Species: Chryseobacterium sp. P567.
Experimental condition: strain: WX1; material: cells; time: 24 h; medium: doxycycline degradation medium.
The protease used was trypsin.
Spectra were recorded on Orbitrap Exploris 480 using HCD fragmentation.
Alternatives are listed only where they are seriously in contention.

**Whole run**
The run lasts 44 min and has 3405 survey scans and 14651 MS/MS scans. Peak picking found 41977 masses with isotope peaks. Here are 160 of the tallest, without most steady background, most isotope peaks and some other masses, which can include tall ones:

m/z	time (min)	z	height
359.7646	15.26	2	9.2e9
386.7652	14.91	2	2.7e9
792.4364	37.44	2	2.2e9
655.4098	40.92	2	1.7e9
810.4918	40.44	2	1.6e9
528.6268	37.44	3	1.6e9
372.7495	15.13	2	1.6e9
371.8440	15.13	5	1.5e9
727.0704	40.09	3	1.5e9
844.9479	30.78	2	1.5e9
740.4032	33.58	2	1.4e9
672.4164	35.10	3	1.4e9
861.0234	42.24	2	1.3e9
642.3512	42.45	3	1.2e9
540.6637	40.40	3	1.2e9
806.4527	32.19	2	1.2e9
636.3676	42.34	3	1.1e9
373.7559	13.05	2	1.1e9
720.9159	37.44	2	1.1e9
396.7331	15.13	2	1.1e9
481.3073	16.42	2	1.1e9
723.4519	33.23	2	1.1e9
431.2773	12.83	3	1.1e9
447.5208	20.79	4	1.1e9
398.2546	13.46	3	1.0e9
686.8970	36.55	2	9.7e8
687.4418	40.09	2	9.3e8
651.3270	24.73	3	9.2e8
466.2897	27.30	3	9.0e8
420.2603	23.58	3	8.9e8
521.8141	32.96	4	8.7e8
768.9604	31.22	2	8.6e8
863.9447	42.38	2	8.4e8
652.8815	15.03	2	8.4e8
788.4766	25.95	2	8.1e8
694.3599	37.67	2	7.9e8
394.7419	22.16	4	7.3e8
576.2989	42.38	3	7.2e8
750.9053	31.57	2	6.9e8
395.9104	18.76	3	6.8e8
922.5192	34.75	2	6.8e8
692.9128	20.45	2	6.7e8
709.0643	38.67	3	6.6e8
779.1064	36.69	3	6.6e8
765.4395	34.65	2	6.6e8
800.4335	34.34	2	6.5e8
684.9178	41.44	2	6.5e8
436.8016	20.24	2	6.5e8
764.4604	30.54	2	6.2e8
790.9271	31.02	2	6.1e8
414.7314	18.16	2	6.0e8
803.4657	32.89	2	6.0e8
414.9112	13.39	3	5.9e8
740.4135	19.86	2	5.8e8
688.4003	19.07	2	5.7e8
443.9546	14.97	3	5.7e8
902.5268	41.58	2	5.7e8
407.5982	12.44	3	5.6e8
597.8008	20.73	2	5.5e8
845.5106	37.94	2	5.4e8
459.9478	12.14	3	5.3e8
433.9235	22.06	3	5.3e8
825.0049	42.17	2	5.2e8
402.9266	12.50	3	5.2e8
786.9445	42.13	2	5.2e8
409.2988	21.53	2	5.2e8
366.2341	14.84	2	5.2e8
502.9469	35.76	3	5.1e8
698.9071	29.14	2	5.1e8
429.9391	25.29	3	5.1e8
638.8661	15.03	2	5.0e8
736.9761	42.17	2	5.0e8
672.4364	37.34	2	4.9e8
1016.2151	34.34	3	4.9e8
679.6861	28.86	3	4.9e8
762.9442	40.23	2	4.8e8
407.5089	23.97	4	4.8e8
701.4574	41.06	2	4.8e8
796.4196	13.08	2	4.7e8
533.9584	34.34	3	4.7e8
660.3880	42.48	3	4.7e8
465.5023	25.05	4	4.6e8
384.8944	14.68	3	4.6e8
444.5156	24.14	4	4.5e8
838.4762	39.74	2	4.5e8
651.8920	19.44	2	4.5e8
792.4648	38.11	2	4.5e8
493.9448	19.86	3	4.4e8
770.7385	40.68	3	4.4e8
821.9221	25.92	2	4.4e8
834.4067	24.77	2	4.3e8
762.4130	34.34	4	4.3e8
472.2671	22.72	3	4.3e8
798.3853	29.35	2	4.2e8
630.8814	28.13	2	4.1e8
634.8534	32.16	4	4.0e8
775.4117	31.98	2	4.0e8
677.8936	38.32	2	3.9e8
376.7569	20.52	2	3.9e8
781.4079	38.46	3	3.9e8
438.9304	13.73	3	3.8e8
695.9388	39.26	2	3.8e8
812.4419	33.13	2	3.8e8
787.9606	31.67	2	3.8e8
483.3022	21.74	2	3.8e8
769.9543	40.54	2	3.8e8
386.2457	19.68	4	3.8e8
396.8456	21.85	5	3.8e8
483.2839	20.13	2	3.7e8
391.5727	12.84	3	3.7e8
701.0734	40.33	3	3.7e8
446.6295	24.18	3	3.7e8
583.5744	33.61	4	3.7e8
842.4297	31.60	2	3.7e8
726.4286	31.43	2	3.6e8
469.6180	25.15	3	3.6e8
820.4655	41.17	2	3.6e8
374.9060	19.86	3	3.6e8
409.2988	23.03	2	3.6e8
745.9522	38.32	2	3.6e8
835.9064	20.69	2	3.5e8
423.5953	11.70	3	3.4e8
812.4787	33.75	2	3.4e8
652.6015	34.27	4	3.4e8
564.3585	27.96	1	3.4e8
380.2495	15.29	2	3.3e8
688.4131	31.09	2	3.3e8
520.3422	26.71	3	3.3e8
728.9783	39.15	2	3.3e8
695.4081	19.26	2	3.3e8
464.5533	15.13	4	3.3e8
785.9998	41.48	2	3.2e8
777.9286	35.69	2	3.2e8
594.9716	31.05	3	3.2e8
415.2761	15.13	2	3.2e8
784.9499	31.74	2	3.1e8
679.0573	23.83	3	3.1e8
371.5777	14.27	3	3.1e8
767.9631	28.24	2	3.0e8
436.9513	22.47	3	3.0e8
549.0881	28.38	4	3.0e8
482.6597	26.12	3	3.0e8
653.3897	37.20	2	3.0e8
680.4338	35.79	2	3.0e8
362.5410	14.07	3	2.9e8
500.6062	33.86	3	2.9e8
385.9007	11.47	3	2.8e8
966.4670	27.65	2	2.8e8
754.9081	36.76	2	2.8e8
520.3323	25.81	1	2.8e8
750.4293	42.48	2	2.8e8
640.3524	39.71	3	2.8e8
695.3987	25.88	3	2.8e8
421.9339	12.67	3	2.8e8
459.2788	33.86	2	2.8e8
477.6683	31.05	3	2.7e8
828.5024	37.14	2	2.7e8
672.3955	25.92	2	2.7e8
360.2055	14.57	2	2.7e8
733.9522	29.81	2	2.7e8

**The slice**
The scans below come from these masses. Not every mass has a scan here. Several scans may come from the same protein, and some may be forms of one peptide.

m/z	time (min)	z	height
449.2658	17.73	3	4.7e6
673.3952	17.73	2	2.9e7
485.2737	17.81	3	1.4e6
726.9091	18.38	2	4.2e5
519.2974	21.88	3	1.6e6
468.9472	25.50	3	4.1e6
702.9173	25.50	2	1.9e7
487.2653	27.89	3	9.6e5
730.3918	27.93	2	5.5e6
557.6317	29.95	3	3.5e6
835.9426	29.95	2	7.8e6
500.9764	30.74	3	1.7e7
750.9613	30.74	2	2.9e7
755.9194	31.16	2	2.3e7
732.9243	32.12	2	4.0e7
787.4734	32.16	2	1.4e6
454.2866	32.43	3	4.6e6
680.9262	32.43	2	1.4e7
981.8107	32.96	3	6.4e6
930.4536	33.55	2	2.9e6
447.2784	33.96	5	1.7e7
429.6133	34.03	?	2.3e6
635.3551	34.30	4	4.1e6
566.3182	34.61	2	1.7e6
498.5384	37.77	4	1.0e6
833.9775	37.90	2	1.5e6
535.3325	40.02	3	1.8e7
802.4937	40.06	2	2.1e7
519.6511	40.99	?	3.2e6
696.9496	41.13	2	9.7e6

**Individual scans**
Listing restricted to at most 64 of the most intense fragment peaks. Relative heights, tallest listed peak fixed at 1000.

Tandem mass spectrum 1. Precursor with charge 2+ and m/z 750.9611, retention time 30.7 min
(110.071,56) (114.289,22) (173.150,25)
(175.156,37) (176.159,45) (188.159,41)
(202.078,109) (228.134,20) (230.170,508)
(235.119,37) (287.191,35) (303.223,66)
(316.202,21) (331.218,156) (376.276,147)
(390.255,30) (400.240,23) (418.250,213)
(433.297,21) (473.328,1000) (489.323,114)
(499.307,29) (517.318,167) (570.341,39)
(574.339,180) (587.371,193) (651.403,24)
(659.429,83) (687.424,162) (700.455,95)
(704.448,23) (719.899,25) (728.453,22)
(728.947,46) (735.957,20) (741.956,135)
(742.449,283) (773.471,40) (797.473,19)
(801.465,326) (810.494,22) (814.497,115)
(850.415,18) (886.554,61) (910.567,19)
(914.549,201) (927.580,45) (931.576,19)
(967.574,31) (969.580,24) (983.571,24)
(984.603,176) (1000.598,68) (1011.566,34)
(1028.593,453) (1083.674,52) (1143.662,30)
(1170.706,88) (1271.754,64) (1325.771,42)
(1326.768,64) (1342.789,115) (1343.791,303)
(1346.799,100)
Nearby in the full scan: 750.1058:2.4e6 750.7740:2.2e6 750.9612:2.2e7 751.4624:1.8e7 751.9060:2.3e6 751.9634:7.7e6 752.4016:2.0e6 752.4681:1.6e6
Fragment annotation:
- y2, 473.33
- whole tag, 230.17
- b8, 1028.59
- b6, 801.47
- precursor-NH3 2+, 742.45
- b2, 418.25
- b7, 914.55
- y3, 587.37
- b4, 574.34
- y7, 984.60
- b3, 517.32
- b5, 687.42
- b1, 331.22
- y1, 376.28
- precursor-H2O 2+, 741.96
- y5, 814.50
- a3, 489.32
- y4, 700.46
- y9, 1170.71
- a5, 659.43
- a8, 1000.60
- a1, 303.22
- a7, 886.55
- y8, 1083.67
- y6, 927.58
- a6, 773.47
- y3-NH3, 570.34
- b8-NH3, 1011.57
- y7-NH3, 967.57
- a2, 390.26
- b3-H2O, 499.31
- b2-H2O, 400.24
- internal-LN, 228.13
- y5-NH3, 797.47
Putative peptide: [TMT6plex]-TSVGLNLNPK[TMT6plex]
P(correct): 99%
Competing matches: none found
Source protein: SusC/RagA family TonB-linked outer membrane protein (EG352_00080, A0A4U8VJA6, Chryseobacterium indologenes)

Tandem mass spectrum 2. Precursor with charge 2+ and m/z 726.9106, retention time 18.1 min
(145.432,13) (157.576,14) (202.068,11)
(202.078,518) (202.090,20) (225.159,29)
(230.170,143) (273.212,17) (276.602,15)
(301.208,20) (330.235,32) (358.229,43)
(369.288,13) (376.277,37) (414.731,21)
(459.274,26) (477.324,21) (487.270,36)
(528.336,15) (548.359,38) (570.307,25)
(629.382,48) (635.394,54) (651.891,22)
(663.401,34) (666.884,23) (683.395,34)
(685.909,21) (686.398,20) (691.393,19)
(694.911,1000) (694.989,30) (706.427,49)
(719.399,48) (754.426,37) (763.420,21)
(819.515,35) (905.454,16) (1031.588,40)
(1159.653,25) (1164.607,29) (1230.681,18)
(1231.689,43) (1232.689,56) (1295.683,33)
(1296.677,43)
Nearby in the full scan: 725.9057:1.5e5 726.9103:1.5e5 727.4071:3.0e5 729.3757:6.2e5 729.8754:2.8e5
Fragment annotation:
- precursor-CH4SO 2+, 694.91
- whole tag, 230.17
- y4, 635.39
- y5, 706.43
- b1, 358.23
- y8-CH4SO, 1031.59
- y3, 548.36
- b5-CH4SO, 754.43
- y1, 376.28
- b2, 487.27
- y6, 819.52
- b4-CH4SO, 683.40
- a1, 330.24
- a2, 459.27
- b3-CH4SO, 570.31
- y2, 477.32
- b6, 905.45
Putative peptide: [TMT6plex]-QEM[Oxidation]IASATK[TMT6plex]
P(correct): 90%
Competing matches: none found
Source protein: SIMPL domain-containing protein (EU348_19810, A0A411DSE7, Chryseobacterium indologenes)

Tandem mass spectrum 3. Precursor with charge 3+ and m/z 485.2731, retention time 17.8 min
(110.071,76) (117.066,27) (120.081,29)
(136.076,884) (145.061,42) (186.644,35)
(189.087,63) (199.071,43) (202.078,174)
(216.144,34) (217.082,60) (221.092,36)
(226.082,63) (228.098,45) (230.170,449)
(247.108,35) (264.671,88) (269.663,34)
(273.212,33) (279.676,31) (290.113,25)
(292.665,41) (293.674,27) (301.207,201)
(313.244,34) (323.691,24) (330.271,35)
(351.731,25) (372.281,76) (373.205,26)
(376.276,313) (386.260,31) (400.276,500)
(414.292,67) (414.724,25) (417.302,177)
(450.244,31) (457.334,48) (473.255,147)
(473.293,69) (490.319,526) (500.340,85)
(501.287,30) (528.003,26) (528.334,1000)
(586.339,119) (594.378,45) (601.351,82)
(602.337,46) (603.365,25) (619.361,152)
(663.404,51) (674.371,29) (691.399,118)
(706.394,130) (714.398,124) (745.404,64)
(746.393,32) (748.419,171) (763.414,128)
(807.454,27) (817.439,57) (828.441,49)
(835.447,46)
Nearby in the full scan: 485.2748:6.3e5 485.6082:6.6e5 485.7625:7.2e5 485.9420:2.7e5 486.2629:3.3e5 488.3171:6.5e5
Fragment annotation:
- b3, 528.33
- imm Y, 136.08
- y2, 490.32
- b2, 400.28
- whole tag, 230.17
- y1, 376.28
- b1, 301.21
- b5, 748.42
- y3, 619.36
- y4, 706.39
- y5, 763.41
- b4, 691.40
- a3, 500.34
- y3-H2O, 601.35
- a2, 372.28
- y2-NH3, 473.29
- y5-H2O, 745.40
- internal-SE-CO, 189.09
- internal-SE, 217.08
- b6-H2O, 817.44
- a4, 663.40
- y3-NH3, 602.34
- b6, 835.45
- internal-SE-H2O, 199.07
- internal-GS, 145.06
- internal-YG, 221.09
- a1, 273.21
- y5-NH3, 746.39
- b4-NH3, 674.37
- a6, 807.45
- internal-GS-CO, 117.07
- y5-H2O 2+, 373.21
Putative peptide: [TMT6plex]-AVQYGSENK[TMT6plex]
P(correct): 99%
Competing matches: none found
Source protein: Amino acid permease (EU348_00015, A0A411DH13, Chryseobacterium indologenes)

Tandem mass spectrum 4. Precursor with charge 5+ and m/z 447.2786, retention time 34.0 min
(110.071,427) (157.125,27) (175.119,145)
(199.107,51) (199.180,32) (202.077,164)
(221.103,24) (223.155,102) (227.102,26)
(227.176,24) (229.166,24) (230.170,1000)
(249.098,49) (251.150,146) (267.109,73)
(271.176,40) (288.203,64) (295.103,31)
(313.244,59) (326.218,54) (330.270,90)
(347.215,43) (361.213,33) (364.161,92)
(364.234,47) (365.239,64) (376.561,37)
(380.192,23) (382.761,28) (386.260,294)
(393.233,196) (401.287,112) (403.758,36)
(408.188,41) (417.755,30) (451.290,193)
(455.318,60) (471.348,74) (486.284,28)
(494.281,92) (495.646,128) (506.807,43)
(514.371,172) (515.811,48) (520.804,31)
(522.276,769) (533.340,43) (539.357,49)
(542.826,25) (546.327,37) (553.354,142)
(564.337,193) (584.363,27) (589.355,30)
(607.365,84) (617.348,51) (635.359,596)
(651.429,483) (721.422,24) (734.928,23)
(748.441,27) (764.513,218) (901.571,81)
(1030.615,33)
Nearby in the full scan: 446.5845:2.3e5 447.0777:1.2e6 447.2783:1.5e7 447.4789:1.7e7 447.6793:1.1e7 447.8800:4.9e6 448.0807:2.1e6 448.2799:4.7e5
Fragment annotation:
- whole tag, 230.17
- b2, 522.28
- b3, 635.36
- y5, 651.43
- imm H, 110.07
- y6, 764.51
- b1, 393.23
- y7 2+, 451.29
- y9 2+, 564.34
- y4, 514.37
- internal-HL, 251.15
- y1, 175.12
- b5 2+, 553.35
- y10 3+, 495.65
- y3, 401.29
- internal-HL-CO, 223.16
- a2, 494.28
- internal-PEH, 364.16
- a3, 607.37
- y7, 901.57
- internal-IK[TMT6plex], 471.35
- internal-EH, 267.11
- a1, 365.24
- y2, 288.20
- internal-K[TMT6plex]P, 455.32
- y5 2+, 326.22
- b3-H2O, 617.35
- internal-PE-CO, 199.11
- internal-EH-H2O, 249.10
- y8 2+, 515.81
- internal-LHL, 364.23
- y11 3+, 533.34
- y8-H2O 2+, 506.81
- y2-NH3, 271.18
- y9 3+, 376.56
- y8, 1030.62
- internal-LI-CO, 199.18
- y6 2+, 382.76
- internal-K[TMT6plex]PE, 584.36
- b4, 748.44
- internal-PE, 227.10
- internal-LI, 227.18
- internal-K[TMT6plex]PEH, 721.42
- b8 2+, 734.93
- internal-EHL, 380.19
Putative peptide: [TMT6plex]-YELIK[TMT6plex]PEHLHLIIR
P(correct): 99%
Competing matches: none found
Source protein: Pyrroline-5-carboxylate reductase (proC, A0A411DK51, Chryseobacterium indologenes)

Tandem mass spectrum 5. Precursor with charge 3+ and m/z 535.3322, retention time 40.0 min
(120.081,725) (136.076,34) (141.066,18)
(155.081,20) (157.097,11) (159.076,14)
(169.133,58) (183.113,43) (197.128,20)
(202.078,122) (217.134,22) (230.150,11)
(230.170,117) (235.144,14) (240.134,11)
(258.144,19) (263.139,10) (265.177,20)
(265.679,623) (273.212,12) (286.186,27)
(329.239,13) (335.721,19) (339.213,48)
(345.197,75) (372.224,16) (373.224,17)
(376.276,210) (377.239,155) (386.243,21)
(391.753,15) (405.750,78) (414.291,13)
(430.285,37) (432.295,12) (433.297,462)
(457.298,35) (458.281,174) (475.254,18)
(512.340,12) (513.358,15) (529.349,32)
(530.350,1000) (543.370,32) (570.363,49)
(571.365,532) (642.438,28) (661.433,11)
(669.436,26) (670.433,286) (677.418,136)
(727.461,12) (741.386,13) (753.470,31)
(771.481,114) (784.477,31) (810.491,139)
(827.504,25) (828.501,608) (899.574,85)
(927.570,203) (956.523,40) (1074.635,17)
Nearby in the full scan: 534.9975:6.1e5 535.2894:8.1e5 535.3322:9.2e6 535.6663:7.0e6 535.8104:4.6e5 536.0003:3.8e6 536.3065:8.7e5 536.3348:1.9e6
Fragment annotation:
- y3, 530.35
- imm F, 120.08
- y3 2+, 265.68
- b6, 828.50
- b3, 571.37
- y2, 433.30
- b4, 670.43
- y1, 376.28
- b7, 927.57
- b2, 458.28
- b6-H2O, 810.49
- y4, 677.42
- whole tag, 230.17
- b5, 771.48
- a7, 899.57
- b1, 345.20
- y4 2+, 339.21
- a2, 430.29
- a3, 543.37
- b5-H2O, 753.47
- a4, 642.44
- internal-PG, 155.08
- internal-VTG, 258.14
- internal-TG-H2O, 141.07
- b8, 1074.64
- internal-TG, 159.08
- y3-H2O, 512.34
- internal-GV, 157.10
- internal-VTG-H2O, 240.13
Putative peptide: [TMT6plex]-DILVTGVFPGK[TMT6plex]
P(correct): 99%
Competing matches: none found
Source protein: ABC transporter permease (EU348_14260, A0A411DPI4, Chryseobacterium indologenes)

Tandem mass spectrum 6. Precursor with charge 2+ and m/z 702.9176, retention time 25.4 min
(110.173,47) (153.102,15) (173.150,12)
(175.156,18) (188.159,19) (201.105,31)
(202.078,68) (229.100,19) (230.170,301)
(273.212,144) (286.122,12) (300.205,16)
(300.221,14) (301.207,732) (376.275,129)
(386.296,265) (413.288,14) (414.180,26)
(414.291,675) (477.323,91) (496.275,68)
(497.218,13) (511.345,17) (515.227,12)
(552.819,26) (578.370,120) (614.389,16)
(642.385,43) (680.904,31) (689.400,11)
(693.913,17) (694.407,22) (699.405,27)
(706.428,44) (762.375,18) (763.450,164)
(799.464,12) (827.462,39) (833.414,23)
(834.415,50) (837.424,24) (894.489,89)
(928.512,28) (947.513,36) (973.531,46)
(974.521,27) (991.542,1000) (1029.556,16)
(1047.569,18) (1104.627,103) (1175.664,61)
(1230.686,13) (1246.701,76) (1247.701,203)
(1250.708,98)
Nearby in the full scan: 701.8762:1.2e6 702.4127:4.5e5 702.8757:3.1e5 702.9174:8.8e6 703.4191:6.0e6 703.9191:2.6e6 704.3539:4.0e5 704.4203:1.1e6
Fragment annotation:
- y7, 991.54
- b1, 301.21
- b2, 414.29
- whole tag, 230.17
- a2, 386.30
- y5, 763.45
- a1, 273.21
- y1, 376.28
- y3, 578.37
- y8, 1104.63
- y2, 477.32
- y6, 894.49
- y7 2+, 496.28
- y7-H2O, 973.53
- y4, 706.43
- b4, 642.39
- b6, 827.46
- internal-PM-CO, 201.11
- b7, 928.51
- b5, 699.41
- y7-NH3, 974.52
- internal-PMGQ, 414.18
- y8 2+, 552.82
- precursor-NH3 2+, 694.41
- internal-PM, 229.10
- precursor-H2O 2+, 693.91
- b3, 511.35
- b8, 1029.56
- a4, 614.39
- internal-PMG, 286.12
- a6, 799.46
- internal-PMGQT, 515.23
- y4-NH3, 689.40
Putative peptide: [TMT6plex]-AIPMGQTTK[TMT6plex]
P(correct): 99%
Competing matches: none found
Source protein: Insulinase family protein (EU348_15445, A0A411DQ58, Chryseobacterium indologenes)

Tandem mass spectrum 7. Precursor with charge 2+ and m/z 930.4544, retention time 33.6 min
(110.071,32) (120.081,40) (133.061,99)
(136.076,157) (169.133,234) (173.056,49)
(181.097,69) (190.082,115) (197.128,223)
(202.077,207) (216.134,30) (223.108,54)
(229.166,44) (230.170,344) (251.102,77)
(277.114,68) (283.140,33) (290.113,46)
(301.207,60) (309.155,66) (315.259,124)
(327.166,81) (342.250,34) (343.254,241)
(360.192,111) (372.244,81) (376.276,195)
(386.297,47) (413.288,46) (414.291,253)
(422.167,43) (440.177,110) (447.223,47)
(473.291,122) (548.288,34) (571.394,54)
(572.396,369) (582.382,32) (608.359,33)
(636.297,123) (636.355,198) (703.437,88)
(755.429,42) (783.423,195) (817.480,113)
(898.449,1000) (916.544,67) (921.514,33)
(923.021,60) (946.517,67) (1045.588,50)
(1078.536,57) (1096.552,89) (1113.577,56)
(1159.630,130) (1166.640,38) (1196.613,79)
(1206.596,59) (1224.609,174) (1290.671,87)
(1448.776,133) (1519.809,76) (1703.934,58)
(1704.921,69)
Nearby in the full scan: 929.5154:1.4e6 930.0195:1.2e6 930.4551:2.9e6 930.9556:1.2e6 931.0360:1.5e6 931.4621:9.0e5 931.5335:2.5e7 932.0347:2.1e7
Fragment annotation:
- b6, 898.45
- whole tag, 230.17
- b4, 636.36
- b5, 783.42
- b9, 1224.61
- imm Y, 136.08
- y6, 636.30
- b3, 473.29
- y2, 190.08
- internal-PVY, 360.19
- y4, 440.18
- y1, 133.06
- b8, 1096.55
- internal-PTQ, 327.17
- b2, 372.24
- a9, 1196.61
- y3, 277.11
- internal-PTQ-H2O, 309.16
- b1, 301.21
- b9-H2O, 1206.60
- b8-H2O, 1078.54
- y2-NH3, 173.06
- internal-PVYS, 447.22
- y4-H2O, 422.17
- a5, 755.43
- imm F, 120.08
- a4, 608.36
Putative peptide: [TMT6plex]-AATYFDPTQPVYSGN
P(correct): 99%
Competing matches: none found
Source protein: SusC/RagA family TonB-linked outer membrane protein (EG352_00080, A0A4U8VJA6, Chryseobacterium indologenes)

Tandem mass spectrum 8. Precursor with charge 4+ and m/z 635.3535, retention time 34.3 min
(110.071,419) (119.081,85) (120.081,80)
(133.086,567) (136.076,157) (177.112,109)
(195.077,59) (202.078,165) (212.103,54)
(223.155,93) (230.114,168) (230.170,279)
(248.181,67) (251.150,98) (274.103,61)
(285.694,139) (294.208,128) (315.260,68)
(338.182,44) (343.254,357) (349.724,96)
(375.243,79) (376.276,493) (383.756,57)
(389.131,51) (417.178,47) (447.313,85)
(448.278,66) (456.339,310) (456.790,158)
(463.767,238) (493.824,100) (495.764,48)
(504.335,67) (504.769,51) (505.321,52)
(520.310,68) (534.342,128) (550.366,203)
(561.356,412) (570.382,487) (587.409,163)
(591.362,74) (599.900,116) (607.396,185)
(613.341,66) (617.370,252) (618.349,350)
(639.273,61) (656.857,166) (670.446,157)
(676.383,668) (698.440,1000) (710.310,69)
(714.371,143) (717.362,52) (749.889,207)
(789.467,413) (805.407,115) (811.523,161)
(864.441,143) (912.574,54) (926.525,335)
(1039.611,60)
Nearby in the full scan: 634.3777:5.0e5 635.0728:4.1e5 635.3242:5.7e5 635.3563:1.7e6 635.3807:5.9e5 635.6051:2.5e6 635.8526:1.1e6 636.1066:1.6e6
Fragment annotation:
- b4, 698.44
- y4, 676.38
- y1, 376.28
- b3, 570.38
- imm H, 110.07
- y5, 789.47
- y3, 561.36
- b1, 343.25
- y6, 926.53
- b2, 456.34
- whole tag, 230.17
- y6 2+, 463.77
- y12 2+, 749.89
- internal-TQ, 230.11
- y10 2+, 656.86
- b5, 811.52
- a4, 670.45
- y14 2+, 864.44
- y11 2+, 714.37
- y13-NH3 2+, 805.41
- internal-IH, 251.15
- internal-IH-CO, 223.16
- y7 2+, 520.31
- a1, 315.26
- y2, 504.34
- y9 2+, 613.34
- internal-ADS, 274.10
- y7, 1039.61
- internal-TQ-H2O, 212.10
- b6, 912.57
- internal-DSGE, 389.13
Putative peptide: [TMT6plex]-IINQITQADSGEIHIN[Deamidated]GQK[TMT6plex]
P(correct): 99%
Competing matches: none found
Source protein: ABC transporter ATP-binding protein (EU348_04915, A0A411DJI4, Chryseobacterium indologenes)

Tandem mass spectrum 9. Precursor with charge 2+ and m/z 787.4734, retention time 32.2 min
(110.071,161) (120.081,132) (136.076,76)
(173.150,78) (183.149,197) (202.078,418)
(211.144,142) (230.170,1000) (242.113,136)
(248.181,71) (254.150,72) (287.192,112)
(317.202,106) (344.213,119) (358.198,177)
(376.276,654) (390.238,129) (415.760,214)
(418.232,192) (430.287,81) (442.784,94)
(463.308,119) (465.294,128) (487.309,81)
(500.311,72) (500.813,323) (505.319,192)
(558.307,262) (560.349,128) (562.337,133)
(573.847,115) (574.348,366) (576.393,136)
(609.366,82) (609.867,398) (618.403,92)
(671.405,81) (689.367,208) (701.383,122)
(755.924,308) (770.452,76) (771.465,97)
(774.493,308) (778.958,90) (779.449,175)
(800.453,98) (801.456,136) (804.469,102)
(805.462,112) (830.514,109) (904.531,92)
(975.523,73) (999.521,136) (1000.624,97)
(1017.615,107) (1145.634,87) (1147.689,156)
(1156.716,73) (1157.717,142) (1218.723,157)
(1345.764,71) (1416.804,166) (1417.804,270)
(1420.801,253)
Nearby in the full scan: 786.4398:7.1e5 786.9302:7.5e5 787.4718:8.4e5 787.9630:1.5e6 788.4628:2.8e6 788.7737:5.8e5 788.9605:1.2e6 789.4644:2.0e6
Fragment annotation:
- whole tag, 230.17
- y1, 376.28
- y5, 774.49
- b2, 418.23
- a2, 390.24
- b5, 701.38
- b1, 287.19
- b6, 800.45
- precursor-NH3 2+, 778.96
- y9, 1156.72
Putative peptide: [TMT6plex]-GMPVSVPVTTK[TMT6plex]
P(correct): 98%
Competing matches: none found
Source protein: Outer membrane protein beta-barrel domain-containing protein (EU348_06360, A0A411DKD2, Chryseobacterium indologenes)

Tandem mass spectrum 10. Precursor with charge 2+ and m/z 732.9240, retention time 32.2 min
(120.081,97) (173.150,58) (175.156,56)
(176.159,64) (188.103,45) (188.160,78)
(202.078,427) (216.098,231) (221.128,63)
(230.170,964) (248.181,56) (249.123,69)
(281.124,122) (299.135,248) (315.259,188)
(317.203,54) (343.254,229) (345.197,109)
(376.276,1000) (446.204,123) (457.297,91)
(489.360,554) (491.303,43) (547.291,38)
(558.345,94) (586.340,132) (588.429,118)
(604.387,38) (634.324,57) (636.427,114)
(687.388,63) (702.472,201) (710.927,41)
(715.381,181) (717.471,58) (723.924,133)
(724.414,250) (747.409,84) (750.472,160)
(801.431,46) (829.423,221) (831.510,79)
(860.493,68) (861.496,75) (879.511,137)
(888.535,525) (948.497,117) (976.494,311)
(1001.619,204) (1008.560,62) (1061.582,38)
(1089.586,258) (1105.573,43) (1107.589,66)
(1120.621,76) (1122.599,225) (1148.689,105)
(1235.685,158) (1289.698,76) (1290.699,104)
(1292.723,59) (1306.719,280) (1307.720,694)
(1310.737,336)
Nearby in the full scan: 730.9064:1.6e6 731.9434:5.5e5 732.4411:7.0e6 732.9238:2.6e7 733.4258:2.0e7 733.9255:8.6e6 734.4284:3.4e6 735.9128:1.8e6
Fragment annotation:
- y1, 376.28
- whole tag, 230.17
- y2, 489.36
- b6, 976.49
- b7, 1089.59
- precursor-NH3 2+, 724.41
- b1, 343.25
- y7, 1122.60
- b5, 829.42
- a1, 315.26
- b4, 715.38
- y4, 750.47
- y5, 879.51
- precursor-H2O 2+, 723.92
- b3, 586.34
- a6, 948.50
- y3, 636.43
- imm F, 120.08
- a3, 558.35
- b2, 457.30
- y5-H2O, 861.50
- a4, 687.39
- y6, 1008.56
- a5, 801.43
- y7-NH3, 1105.57
- a7, 1061.58
Putative peptide: [TMT6plex]-INEENFLK[TMT6plex]
P(correct): 50%
Competing matches: [TMT6plex]-LNEENFIK[TMT6plex] 50%
The sequence fits with Ile and with Leu.
Source protein: SusC/RagA family TonB-linked outer membrane protein (EG352_00080, A0A4U8VJA6, Chryseobacterium indologenes)

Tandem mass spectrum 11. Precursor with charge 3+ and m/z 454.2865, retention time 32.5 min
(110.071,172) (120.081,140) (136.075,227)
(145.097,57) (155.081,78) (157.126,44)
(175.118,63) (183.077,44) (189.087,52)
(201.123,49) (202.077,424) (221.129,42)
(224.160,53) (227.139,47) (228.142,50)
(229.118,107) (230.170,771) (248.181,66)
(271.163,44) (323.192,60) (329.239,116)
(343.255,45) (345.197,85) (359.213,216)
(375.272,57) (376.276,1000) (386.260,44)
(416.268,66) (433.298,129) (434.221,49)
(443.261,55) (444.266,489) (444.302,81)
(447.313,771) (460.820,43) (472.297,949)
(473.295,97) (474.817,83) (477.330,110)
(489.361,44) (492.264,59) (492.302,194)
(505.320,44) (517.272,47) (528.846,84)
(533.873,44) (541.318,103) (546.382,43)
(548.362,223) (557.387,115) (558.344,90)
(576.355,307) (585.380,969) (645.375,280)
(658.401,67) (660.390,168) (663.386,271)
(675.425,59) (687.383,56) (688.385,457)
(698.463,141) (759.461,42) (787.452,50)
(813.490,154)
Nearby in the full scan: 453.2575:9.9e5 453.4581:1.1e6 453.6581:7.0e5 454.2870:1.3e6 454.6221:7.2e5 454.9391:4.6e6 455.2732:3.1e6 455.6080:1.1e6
Fragment annotation:
- y1, 376.28
- b3, 585.38
- b2, 472.30
- whole tag, 230.17
- y2, 447.31
- y4-H2O, 645.38
- y4, 663.39
- y3, 548.36
- b1, 359.21
- b5, 813.49
- b4, 698.46
- a3, 557.39
- internal-ID, 229.12
- a2, 444.30
- y4-H2O 2+, 323.19
- y2 2+, 224.16
- internal-ID-CO, 201.12
Putative peptide: [TMT6plex]-ELIIDTAK[TMT6plex]
P(correct): 95%
Competing matches: none found
Source protein: M42 family peptidase (EU348_21195, A0A411DT69, Chryseobacterium indologenes)

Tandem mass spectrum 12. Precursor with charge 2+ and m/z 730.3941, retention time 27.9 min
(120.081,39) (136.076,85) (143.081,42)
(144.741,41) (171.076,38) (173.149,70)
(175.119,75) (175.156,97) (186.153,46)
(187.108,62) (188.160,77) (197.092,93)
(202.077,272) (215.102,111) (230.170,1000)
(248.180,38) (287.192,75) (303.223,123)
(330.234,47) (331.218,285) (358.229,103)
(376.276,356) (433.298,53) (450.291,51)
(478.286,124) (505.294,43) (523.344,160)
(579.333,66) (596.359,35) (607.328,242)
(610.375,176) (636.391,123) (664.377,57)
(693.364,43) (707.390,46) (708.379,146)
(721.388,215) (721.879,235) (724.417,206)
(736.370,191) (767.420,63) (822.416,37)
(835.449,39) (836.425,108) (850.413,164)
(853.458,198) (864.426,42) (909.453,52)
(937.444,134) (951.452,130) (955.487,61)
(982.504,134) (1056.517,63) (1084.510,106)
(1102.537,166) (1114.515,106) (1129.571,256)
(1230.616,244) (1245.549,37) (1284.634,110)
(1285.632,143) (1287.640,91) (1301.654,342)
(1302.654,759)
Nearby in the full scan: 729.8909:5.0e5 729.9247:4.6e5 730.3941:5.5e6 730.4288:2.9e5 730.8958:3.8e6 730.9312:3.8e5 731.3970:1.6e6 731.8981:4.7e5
Fragment annotation:
- whole tag, 230.17
- y1, 376.28
- b1, 331.22
- y7, 1129.57
- b3, 607.33
- precursor-NH3 2+, 721.88
- precursor-H2O 2+, 721.39
- y4, 724.42
- y5, 853.46
- b4, 736.37
- y3, 610.38
- b5, 850.41
- y2, 523.34
- a4, 708.38
- b6, 937.44
- y6, 982.50
- b2, 478.29
- a1, 303.22
- b7, 1084.51
- a3, 579.33
- a7, 1056.52
- a6, 909.45
- a2, 450.29
- y4-NH3, 707.39
- imm F, 120.08
- y5-H2O, 835.45
- a5, 822.42
Putative peptide: [TMT6plex]-TFEENSFK[TMT6plex]
P(correct): 99%
Competing matches: none found
Source protein: Pyrroline-5-carboxylate reductase (proC, A0A411DK51, Chryseobacterium indologenes)

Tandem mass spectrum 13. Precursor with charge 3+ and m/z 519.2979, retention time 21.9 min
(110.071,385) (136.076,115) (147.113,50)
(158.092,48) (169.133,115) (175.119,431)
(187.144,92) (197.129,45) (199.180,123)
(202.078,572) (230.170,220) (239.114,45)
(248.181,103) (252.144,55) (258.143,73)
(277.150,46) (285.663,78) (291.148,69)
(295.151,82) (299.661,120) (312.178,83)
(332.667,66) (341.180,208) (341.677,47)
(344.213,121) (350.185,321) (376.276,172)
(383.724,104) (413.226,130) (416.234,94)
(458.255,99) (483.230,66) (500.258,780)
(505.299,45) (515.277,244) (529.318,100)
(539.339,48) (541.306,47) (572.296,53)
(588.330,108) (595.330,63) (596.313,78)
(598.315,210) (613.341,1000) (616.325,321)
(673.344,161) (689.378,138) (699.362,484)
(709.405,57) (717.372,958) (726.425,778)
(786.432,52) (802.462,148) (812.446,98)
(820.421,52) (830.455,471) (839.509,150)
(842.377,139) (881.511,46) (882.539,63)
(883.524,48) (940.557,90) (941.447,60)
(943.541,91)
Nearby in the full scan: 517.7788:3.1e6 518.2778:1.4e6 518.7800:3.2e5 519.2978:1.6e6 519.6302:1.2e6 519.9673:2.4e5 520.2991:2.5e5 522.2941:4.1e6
Fragment annotation:
- y5, 613.34
- b5, 717.37
- y4, 500.26
- y6, 726.43
- b5-H2O, 699.36
- b6, 830.46
- y1, 175.12
- imm H, 110.07
- b4, 616.33
- b3, 515.28
- whole tag, 230.17
- b4-H2O, 598.32
- y7, 839.51
- a6, 802.46
- a5, 689.38
- y3, 413.23
- b1, 344.21
- a4, 588.33
- b2, 458.26
- b6-H2O, 812.45
- b7, 943.54
- y8, 940.56
- y2, 312.18
- y2-NH3, 295.15
- y5-NH3, 596.31
- y4-NH3, 483.23
- y5-H2O, 595.33
- y6-NH3, 709.41
- y1-NH3, 158.09
- y10-NH3 2+, 541.31
- internal-TH, 239.11
Putative peptide: [TMT6plex]-NNGTTIILSTHR
P(correct): 99%
Competing matches: none found
Source protein: ABC transporter ATP-binding protein (EU348_04915, A0A411DJI4, Chryseobacterium indologenes)

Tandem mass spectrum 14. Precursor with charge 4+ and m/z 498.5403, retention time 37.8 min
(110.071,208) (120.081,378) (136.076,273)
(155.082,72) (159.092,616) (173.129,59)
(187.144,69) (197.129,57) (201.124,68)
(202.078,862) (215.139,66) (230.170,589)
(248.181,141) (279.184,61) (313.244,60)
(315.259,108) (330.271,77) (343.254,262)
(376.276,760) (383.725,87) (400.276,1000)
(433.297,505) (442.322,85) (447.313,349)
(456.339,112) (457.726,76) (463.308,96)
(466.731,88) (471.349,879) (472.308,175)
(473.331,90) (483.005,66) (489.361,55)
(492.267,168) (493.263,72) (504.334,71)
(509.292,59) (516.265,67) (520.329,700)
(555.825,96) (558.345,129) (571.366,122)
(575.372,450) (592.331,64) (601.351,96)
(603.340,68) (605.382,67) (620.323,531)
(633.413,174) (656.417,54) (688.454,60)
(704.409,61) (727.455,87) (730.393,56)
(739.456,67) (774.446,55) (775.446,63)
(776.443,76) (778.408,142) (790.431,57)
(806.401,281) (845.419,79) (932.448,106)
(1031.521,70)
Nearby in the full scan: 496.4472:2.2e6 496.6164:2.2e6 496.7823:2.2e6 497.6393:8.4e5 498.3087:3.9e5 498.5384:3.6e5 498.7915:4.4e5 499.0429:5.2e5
Fragment annotation:
- y1, 376.28
- y3, 520.33
- whole tag, 230.17
- y2, 433.30
- b2, 472.31
- y4, 633.41
- b6, 932.45
- b3, 601.35
- b6 2+, 466.73
- b5, 845.42
- b6-H2O 2+, 457.73
- b7, 1031.52
- b7 2+, 516.27
- b4, 730.39
Putative peptide: NK[TMT6plex]EEDSVLTILSGK[TMT6plex]
P(correct): 99%
Competing matches: none found
Source protein: LysM peptidoglycan-binding domain-containing protein (EU348_16130, A0A411DQH9, Chryseobacterium indologenes)

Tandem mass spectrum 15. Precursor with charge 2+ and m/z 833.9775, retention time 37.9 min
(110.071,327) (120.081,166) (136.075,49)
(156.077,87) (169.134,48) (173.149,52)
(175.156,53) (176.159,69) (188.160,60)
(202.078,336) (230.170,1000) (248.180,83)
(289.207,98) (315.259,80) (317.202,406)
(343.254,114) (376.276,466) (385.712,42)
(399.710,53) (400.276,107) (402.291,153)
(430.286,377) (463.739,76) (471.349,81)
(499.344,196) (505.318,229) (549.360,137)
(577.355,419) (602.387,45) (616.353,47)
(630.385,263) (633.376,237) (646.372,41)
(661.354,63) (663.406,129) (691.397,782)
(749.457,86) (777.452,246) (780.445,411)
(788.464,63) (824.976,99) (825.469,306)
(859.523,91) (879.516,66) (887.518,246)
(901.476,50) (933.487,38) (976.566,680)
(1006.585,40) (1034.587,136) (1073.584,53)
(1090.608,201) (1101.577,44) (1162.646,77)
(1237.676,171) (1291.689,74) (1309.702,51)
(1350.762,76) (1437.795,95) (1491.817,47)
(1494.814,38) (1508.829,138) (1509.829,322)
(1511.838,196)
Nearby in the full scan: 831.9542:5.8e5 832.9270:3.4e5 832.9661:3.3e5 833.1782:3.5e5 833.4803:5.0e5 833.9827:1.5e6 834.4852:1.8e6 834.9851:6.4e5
Fragment annotation:
- whole tag, 230.17
- b4, 691.40
- y6, 976.57
- y1, 376.28
- b3, 577.36
- y4, 780.45
- b1, 317.20
- b2, 430.29
- precursor-NH3 2+, 825.47
- b6, 887.52
- y3, 633.38
- y2, 505.32
- y7, 1090.61
- y8, 1237.68
- imm F, 120.08
- a2, 402.29
- a3, 549.36
- b7, 1034.59
- a4, 663.41
- precursor-H2O 2+, 824.98
- a1, 289.21
- a6, 859.52
- b8, 1162.65
- y9, 1350.76
- b9, 1291.69
- y5, 879.52
- y7-NH3, 1073.58
- y3-NH3, 616.35
Putative peptide: [TMT6plex]-SLFNPVFQEK[TMT6plex]
P(correct): 90%
Competing matches: none found
Source protein: histidine kinase (EG352_05675, A0AAD1DUP2, Chryseobacterium indologenes)

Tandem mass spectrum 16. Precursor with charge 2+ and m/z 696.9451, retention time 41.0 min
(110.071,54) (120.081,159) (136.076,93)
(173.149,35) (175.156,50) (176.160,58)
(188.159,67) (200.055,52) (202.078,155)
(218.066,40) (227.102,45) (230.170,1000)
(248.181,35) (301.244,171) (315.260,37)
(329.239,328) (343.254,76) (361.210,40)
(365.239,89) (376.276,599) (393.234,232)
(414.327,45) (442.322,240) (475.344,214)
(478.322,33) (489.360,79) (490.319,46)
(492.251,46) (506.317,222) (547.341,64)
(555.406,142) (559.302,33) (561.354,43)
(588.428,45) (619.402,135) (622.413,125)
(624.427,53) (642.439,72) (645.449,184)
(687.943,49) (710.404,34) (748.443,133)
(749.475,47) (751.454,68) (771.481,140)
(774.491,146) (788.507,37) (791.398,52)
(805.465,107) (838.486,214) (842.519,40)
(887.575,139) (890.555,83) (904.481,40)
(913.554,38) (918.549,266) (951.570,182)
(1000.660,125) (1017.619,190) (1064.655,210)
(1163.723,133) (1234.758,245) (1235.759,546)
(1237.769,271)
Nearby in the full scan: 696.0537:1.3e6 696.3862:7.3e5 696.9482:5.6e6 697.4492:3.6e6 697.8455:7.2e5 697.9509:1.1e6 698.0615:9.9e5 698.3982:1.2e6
Fragment annotation:
- whole tag, 230.17
- y1, 376.28
- b6, 918.55
- b1, 393.23
- b2, 506.32
- y2, 475.34
- b7, 1017.62
- y4, 645.45
- y5, 774.49
- y6, 887.58
- b3, 619.40
- b4, 748.44
- y7, 1000.66
- b5, 805.47
- imm Y, 136.08
- a1, 365.24
- a6, 890.56
- precursor-H2O 2+, 687.94
- y3, 588.43
- a2, 478.32
Putative peptide: [TMT6plex]-YLLEGLVK[TMT6plex]
P(correct): 99%
Competing matches: none found
Source protein: Transcription elongation protein SprT (EU348_18930, A0A411DRY7, Chryseobacterium indologenes)

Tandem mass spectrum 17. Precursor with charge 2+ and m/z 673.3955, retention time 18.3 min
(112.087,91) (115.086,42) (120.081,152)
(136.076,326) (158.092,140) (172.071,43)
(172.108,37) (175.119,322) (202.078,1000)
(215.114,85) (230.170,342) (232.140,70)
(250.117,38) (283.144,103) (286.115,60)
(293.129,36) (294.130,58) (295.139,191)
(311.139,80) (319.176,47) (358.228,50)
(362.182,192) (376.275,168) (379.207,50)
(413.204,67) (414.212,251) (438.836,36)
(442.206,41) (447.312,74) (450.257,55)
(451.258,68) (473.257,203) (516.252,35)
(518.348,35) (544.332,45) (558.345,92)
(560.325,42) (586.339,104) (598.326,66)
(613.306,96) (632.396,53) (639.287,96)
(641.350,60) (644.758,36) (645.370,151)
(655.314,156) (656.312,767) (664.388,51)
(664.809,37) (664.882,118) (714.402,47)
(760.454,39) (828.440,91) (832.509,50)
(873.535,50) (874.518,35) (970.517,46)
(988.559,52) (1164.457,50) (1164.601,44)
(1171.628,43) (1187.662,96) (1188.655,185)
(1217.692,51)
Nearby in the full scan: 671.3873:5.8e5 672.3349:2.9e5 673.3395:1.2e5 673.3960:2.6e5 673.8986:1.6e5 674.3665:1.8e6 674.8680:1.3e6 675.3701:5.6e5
Fragment annotation:
- whole tag, 230.17
- b2, 473.26
- y1, 376.28
- precursor-NH3 2+, 664.88
- b3, 586.34
- a3, 558.35
- b5, 828.44
- y2, 447.31
- y4, 632.40
- y7, 988.56
- precursor-H2O 2+, 664.39
- y6, 873.54
- b1, 358.23
- b4, 714.40
- b7, 970.52
- y5, 760.45
- y3, 518.35
Putative peptide: [TMT6plex]-QDLQNAAK[TMT6plex]
P(correct): 95%
Competing matches: [TMT6plex]-QDIQNAAK[TMT6plex] 5%
The sequence fits with Ile and with Leu.
Source protein: Insulinase family protein (EU348_15445, A0A411DQ58, Chryseobacterium indologenes)

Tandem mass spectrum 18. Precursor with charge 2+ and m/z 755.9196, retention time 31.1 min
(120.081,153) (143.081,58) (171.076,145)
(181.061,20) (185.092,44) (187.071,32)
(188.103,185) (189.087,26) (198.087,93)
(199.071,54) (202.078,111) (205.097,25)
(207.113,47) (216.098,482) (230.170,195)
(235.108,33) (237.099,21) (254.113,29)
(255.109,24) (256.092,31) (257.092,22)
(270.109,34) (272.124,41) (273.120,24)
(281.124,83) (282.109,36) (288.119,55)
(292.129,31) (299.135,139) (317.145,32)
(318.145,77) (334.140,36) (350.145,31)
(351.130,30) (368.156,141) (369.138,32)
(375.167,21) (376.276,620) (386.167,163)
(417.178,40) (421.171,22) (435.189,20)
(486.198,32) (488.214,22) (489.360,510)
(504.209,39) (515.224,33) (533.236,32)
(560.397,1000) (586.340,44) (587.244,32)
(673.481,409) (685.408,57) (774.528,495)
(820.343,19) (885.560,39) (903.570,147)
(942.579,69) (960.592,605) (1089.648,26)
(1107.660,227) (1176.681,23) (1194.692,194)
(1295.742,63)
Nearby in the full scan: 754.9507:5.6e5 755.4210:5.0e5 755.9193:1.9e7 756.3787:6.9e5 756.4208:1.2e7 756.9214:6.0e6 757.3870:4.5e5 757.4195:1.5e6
Fragment annotation:
- y3, 560.40
- y1, 376.28
- y7, 960.59
- y2, 489.36
- y5, 774.53
- b2, 216.10
- y4, 673.48
- y8, 1107.66
- whole tag, 230.17
- y9, 1194.69
- a2, 188.10
- b4-H2O, 386.17
- imm F, 120.08
- y6, 903.57
- internal-TS-H2O, 171.08
- b3-H2O, 299.14
- b2-H2O, 198.09
- y7-H2O, 942.58
- y10, 1295.74
- internal-GET, 288.12
- b2-NH3, 199.07
- internal-SF-CO, 207.11
- y6-H2O, 885.56
- internal-FGE, 334.14
- internal-GET-H2O, 270.11
- internal-SF, 235.11
- internal-GE, 187.07
- b3, 317.15
- b5-H2O, 533.24
- internal-SFG, 292.13
- y8-H2O, 1089.65
- internal-TS, 189.09
- internal-FG, 205.10
- y9-H2O, 1176.68
- internal-SFGE, 421.17
- internal-FGET, 435.19
- b8-H2O, 820.34
Putative peptide: NTTSFGETIALK[TMT6plex]
P(correct): 99%
Competing matches: none found
Source protein: 3-hydroxyacyl-ACP dehydratase (EU348_12895, A0A411DNS9, Chryseobacterium indologenes)

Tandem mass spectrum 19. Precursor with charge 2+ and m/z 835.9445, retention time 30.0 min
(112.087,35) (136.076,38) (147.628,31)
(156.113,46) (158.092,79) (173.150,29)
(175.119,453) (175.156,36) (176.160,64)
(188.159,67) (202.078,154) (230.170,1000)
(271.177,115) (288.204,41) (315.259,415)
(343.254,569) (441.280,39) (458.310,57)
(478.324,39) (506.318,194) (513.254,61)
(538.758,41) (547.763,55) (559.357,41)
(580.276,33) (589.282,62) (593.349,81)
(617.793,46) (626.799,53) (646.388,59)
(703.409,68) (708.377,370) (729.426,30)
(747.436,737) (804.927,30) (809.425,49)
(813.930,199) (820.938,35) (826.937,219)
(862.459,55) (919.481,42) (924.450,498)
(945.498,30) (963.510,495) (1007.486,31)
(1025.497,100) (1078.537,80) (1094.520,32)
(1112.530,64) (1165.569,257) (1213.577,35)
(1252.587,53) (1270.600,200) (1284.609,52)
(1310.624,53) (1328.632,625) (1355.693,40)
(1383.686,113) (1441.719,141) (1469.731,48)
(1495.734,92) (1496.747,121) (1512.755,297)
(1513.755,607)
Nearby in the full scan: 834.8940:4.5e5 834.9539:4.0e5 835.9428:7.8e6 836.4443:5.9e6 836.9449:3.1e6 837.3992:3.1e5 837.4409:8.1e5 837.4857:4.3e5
Fragment annotation:
- whole tag, 230.17
- y7, 747.44
- y12, 1328.63
- b1, 343.25
- b6, 924.45
- y9, 963.51
- y1, 175.12
- a1, 315.26
- b4, 708.38
- y11, 1165.57
- precursor-H2O 2+, 826.94
- b10, 1270.60
- b2, 506.32
- y2-NH3, 271.18
- b11, 1383.69
- b7, 1025.50
- b3, 593.35
- y10, 1078.54
- y1-NH3, 158.09
- b8, 1112.53
- y6, 646.39
- y4, 458.31
- y8, 862.46
- b10-H2O, 1252.59
- y12-H2O, 1310.62
- b5, 809.43
- y5, 559.36
- y2, 288.20
- a11, 1355.69
- a2, 478.32
- y4-NH3, 441.28
- imm Y, 136.08
- b9, 1213.58
- imm R-NH3, 112.09
- b8-H2O, 1094.52
- b7-H2O, 1007.49
- y9-H2O, 945.50
- y7-H2O, 729.43
Putative peptide: [TMT6plex]-IYSDTDTSTGLLR
P(correct): 99%
Competing matches: none found
Source protein: Amino acid permease (EU348_00015, A0A411DH13, Chryseobacterium indologenes)

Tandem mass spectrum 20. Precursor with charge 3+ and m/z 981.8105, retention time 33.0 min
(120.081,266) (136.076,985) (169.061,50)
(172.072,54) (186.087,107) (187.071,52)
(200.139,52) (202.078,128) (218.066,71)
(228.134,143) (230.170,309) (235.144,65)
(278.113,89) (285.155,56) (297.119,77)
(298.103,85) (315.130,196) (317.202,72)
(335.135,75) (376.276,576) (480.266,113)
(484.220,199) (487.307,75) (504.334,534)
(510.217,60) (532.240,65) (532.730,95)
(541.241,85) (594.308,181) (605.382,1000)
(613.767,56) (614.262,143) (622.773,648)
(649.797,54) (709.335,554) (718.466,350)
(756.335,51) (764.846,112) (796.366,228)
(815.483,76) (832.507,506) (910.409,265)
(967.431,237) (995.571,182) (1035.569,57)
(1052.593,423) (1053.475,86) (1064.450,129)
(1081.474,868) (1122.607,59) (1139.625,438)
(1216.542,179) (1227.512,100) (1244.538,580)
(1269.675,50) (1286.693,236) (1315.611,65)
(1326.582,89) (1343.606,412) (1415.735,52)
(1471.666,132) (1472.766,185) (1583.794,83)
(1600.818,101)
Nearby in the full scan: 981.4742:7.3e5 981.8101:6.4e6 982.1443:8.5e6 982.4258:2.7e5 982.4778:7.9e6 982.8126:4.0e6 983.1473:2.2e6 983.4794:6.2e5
Fragment annotation:
- y3, 605.38
- imm Y, 136.08
- b8, 1081.47
- b9, 1244.54
- y1, 376.28
- b4, 709.34
- y2, 504.33
- y5, 832.51
- y8, 1139.63
- y7, 1052.59
- b10, 1343.61
- y4, 718.47
- whole tag, 230.17
- imm F, 120.08
- b6, 910.41
- b7, 967.43
- y9, 1286.69
- b5, 796.37
- internal-QGE, 315.13
- y11, 1472.77
- y6, 995.57
- b3, 594.31
- a9, 1216.54
- internal-VQ, 228.13
- b11, 1471.67
- b8-NH3, 1064.45
- b2, 480.27
- internal-QG, 186.09
- y12, 1600.82
- b9-NH3, 1227.51
- b10-NH3, 1326.58
- internal-YN, 278.11
- a8, 1053.48
- y12-NH3, 1583.79
- internal-QGE-H2O, 297.12
- y5-NH3, 815.48
- internal-GNY, 335.14
- y2-NH3, 487.31
- b1, 317.20
- a10, 1315.61
- y8-NH3, 1122.61
- y7-NH3, 1035.57
- internal-VQG, 285.16
- internal-NG, 172.07
- internal-GE, 187.07
- y10, 1415.74
- internal-VQ-CO, 200.14
- internal-GE-H2O, 169.06
- y9-NH3, 1269.68
Putative peptide: [TMT6plex]-SYNDSNGNYVQGEFSGYNLTQK[TMT6plex]
P(correct): 99%
Competing matches: none found
Source protein: SIMPL domain-containing protein (EU348_19810, A0A411DSE7, Chryseobacterium indologenes)

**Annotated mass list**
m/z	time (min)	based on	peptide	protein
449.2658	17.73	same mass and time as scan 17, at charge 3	[TMT6plex]-QDLQNAAK[TMT6plex]	Insulinase family protein (A0A411DQ58)
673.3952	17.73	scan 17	[TMT6plex]-QDLQNAAK[TMT6plex]	Insulinase family protein (A0A411DQ58)
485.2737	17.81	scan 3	[TMT6plex]-AVQYGSENK[TMT6plex]	Amino acid permease (A0A411DH13)
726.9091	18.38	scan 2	[TMT6plex]-QEM[Oxidation]IASATK[TMT6plex]	SIMPL domain-containing protein (A0A411DSE7)
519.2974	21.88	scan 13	[TMT6plex]-NNGTTIILSTHR	ABC transporter ATP-binding protein (A0A411DJI4)
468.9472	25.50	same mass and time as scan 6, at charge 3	[TMT6plex]-AIPMGQTTK[TMT6plex]	Insulinase family protein (A0A411DQ58)
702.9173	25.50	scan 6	[TMT6plex]-AIPMGQTTK[TMT6plex]	Insulinase family protein (A0A411DQ58)
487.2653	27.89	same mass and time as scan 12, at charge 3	[TMT6plex]-TFEENSFK[TMT6plex]	proC
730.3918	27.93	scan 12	[TMT6plex]-TFEENSFK[TMT6plex]	proC
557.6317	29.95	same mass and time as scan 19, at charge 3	[TMT6plex]-IYSDTDTSTGLLR	Amino acid permease (A0A411DH13)
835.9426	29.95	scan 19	[TMT6plex]-IYSDTDTSTGLLR	Amino acid permease (A0A411DH13)
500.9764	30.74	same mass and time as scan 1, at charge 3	[TMT6plex]-TSVGLNLNPK[TMT6plex]	SusC/RagA family TonB-linked outer membrane protein (A0A4U8VJA6)
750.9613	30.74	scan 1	[TMT6plex]-TSVGLNLNPK[TMT6plex]	SusC/RagA family TonB-linked outer membrane protein (A0A4U8VJA6)
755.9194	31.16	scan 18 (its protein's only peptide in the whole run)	NTTSFGETIALK[TMT6plex]	3-hydroxyacyl-ACP dehydratase (A0A411DNS9) (rests on one peptide)
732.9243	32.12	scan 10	[TMT6plex]-INEENFLK[TMT6plex] (I or L uncertain)	SusC/RagA family TonB-linked outer membrane protein (A0A4U8VJA6)
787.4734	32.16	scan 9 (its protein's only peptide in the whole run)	[TMT6plex]-GMPVSVPVTTK[TMT6plex]	Outer membrane protein beta-barrel domain-containing protein (A0A411DKD2) (rests on one peptide)
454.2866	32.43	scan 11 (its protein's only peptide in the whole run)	[TMT6plex]-ELIIDTAK[TMT6plex]	M42 family peptidase (A0A411DT69) (rests on one peptide)
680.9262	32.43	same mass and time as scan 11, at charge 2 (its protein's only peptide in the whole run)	[TMT6plex]-ELIIDTAK[TMT6plex]	M42 family peptidase (A0A411DT69) (rests on one peptide)
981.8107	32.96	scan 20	[TMT6plex]-SYNDSNGNYVQGEFSGYNLTQK[TMT6plex]	SIMPL domain-containing protein (A0A411DSE7)
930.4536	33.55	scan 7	[TMT6plex]-AATYFDPTQPVYSGN	SusC/RagA family TonB-linked outer membrane protein (A0A4U8VJA6)
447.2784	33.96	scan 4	[TMT6plex]-YELIK[TMT6plex]PEHLHLIIR	proC
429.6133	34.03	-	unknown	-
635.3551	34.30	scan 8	[TMT6plex]-IINQITQADSGEIHIN[Deamidated]GQK[TMT6plex]	ABC transporter ATP-binding protein (A0A411DJI4)
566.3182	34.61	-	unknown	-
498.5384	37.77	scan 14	NK[TMT6plex]EEDSVLTILSGK[TMT6plex]	LysM peptidoglycan-binding domain-containing protein (A0A411DQH9)
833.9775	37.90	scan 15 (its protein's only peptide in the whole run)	[TMT6plex]-SLFNPVFQEK[TMT6plex]	histidine kinase (A0AAD1DUP2) (rests on one peptide)
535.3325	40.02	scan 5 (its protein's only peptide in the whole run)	[TMT6plex]-DILVTGVFPGK[TMT6plex]	ABC transporter permease (A0A411DPI4) (rests on one peptide)
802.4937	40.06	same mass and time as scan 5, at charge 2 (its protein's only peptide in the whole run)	[TMT6plex]-DILVTGVFPGK[TMT6plex]	ABC transporter permease (A0A411DPI4) (rests on one peptide)
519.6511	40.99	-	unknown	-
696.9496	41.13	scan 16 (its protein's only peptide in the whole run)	[TMT6plex]-YLLEGLVK[TMT6plex]	Transcription elongation protein SprT (A0A411DRY7) (rests on one peptide)

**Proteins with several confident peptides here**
- Scans 1, 7 and 10: 3 peptides of SusC/RagA family TonB-linked outer membrane protein (EG352_00080, A0A4U8VJA6, Chryseobacterium indologenes). These scans cover residues 270-279, 308-322 and 531-538 of its 919 residues.
- Scans 2 and 20: 2 peptides of SIMPL domain-containing protein (EU348_19810, A0A411DSE7, Chryseobacterium indologenes). These scans cover residues 105-126 and 171-179 of its 244 residues.
- Scans 3 and 19: 2 peptides of Amino acid permease (EU348_00015, A0A411DH13, Chryseobacterium indologenes). These scans cover residues 9-21 and 151-159 of its 560 residues.
- Scans 4 and 12: 2 peptides of Pyrroline-5-carboxylate reductase (proC, A0A411DK51, Chryseobacterium indologenes). These scans cover residues 22-35 and 241-248 of its 267 residues.
- Scans 6 and 17: 2 peptides of Insulinase family protein (EU348_15445, A0A411DQ58, Chryseobacterium indologenes). These scans cover residues 329-337 and 412-419 of its 437 residues.
- Scans 8 and 13: 2 peptides of ABC transporter ATP-binding protein (EU348_04915, A0A411DJI4, Chryseobacterium indologenes). These scans cover residues 48-66 and 179-190 of its 303 residues.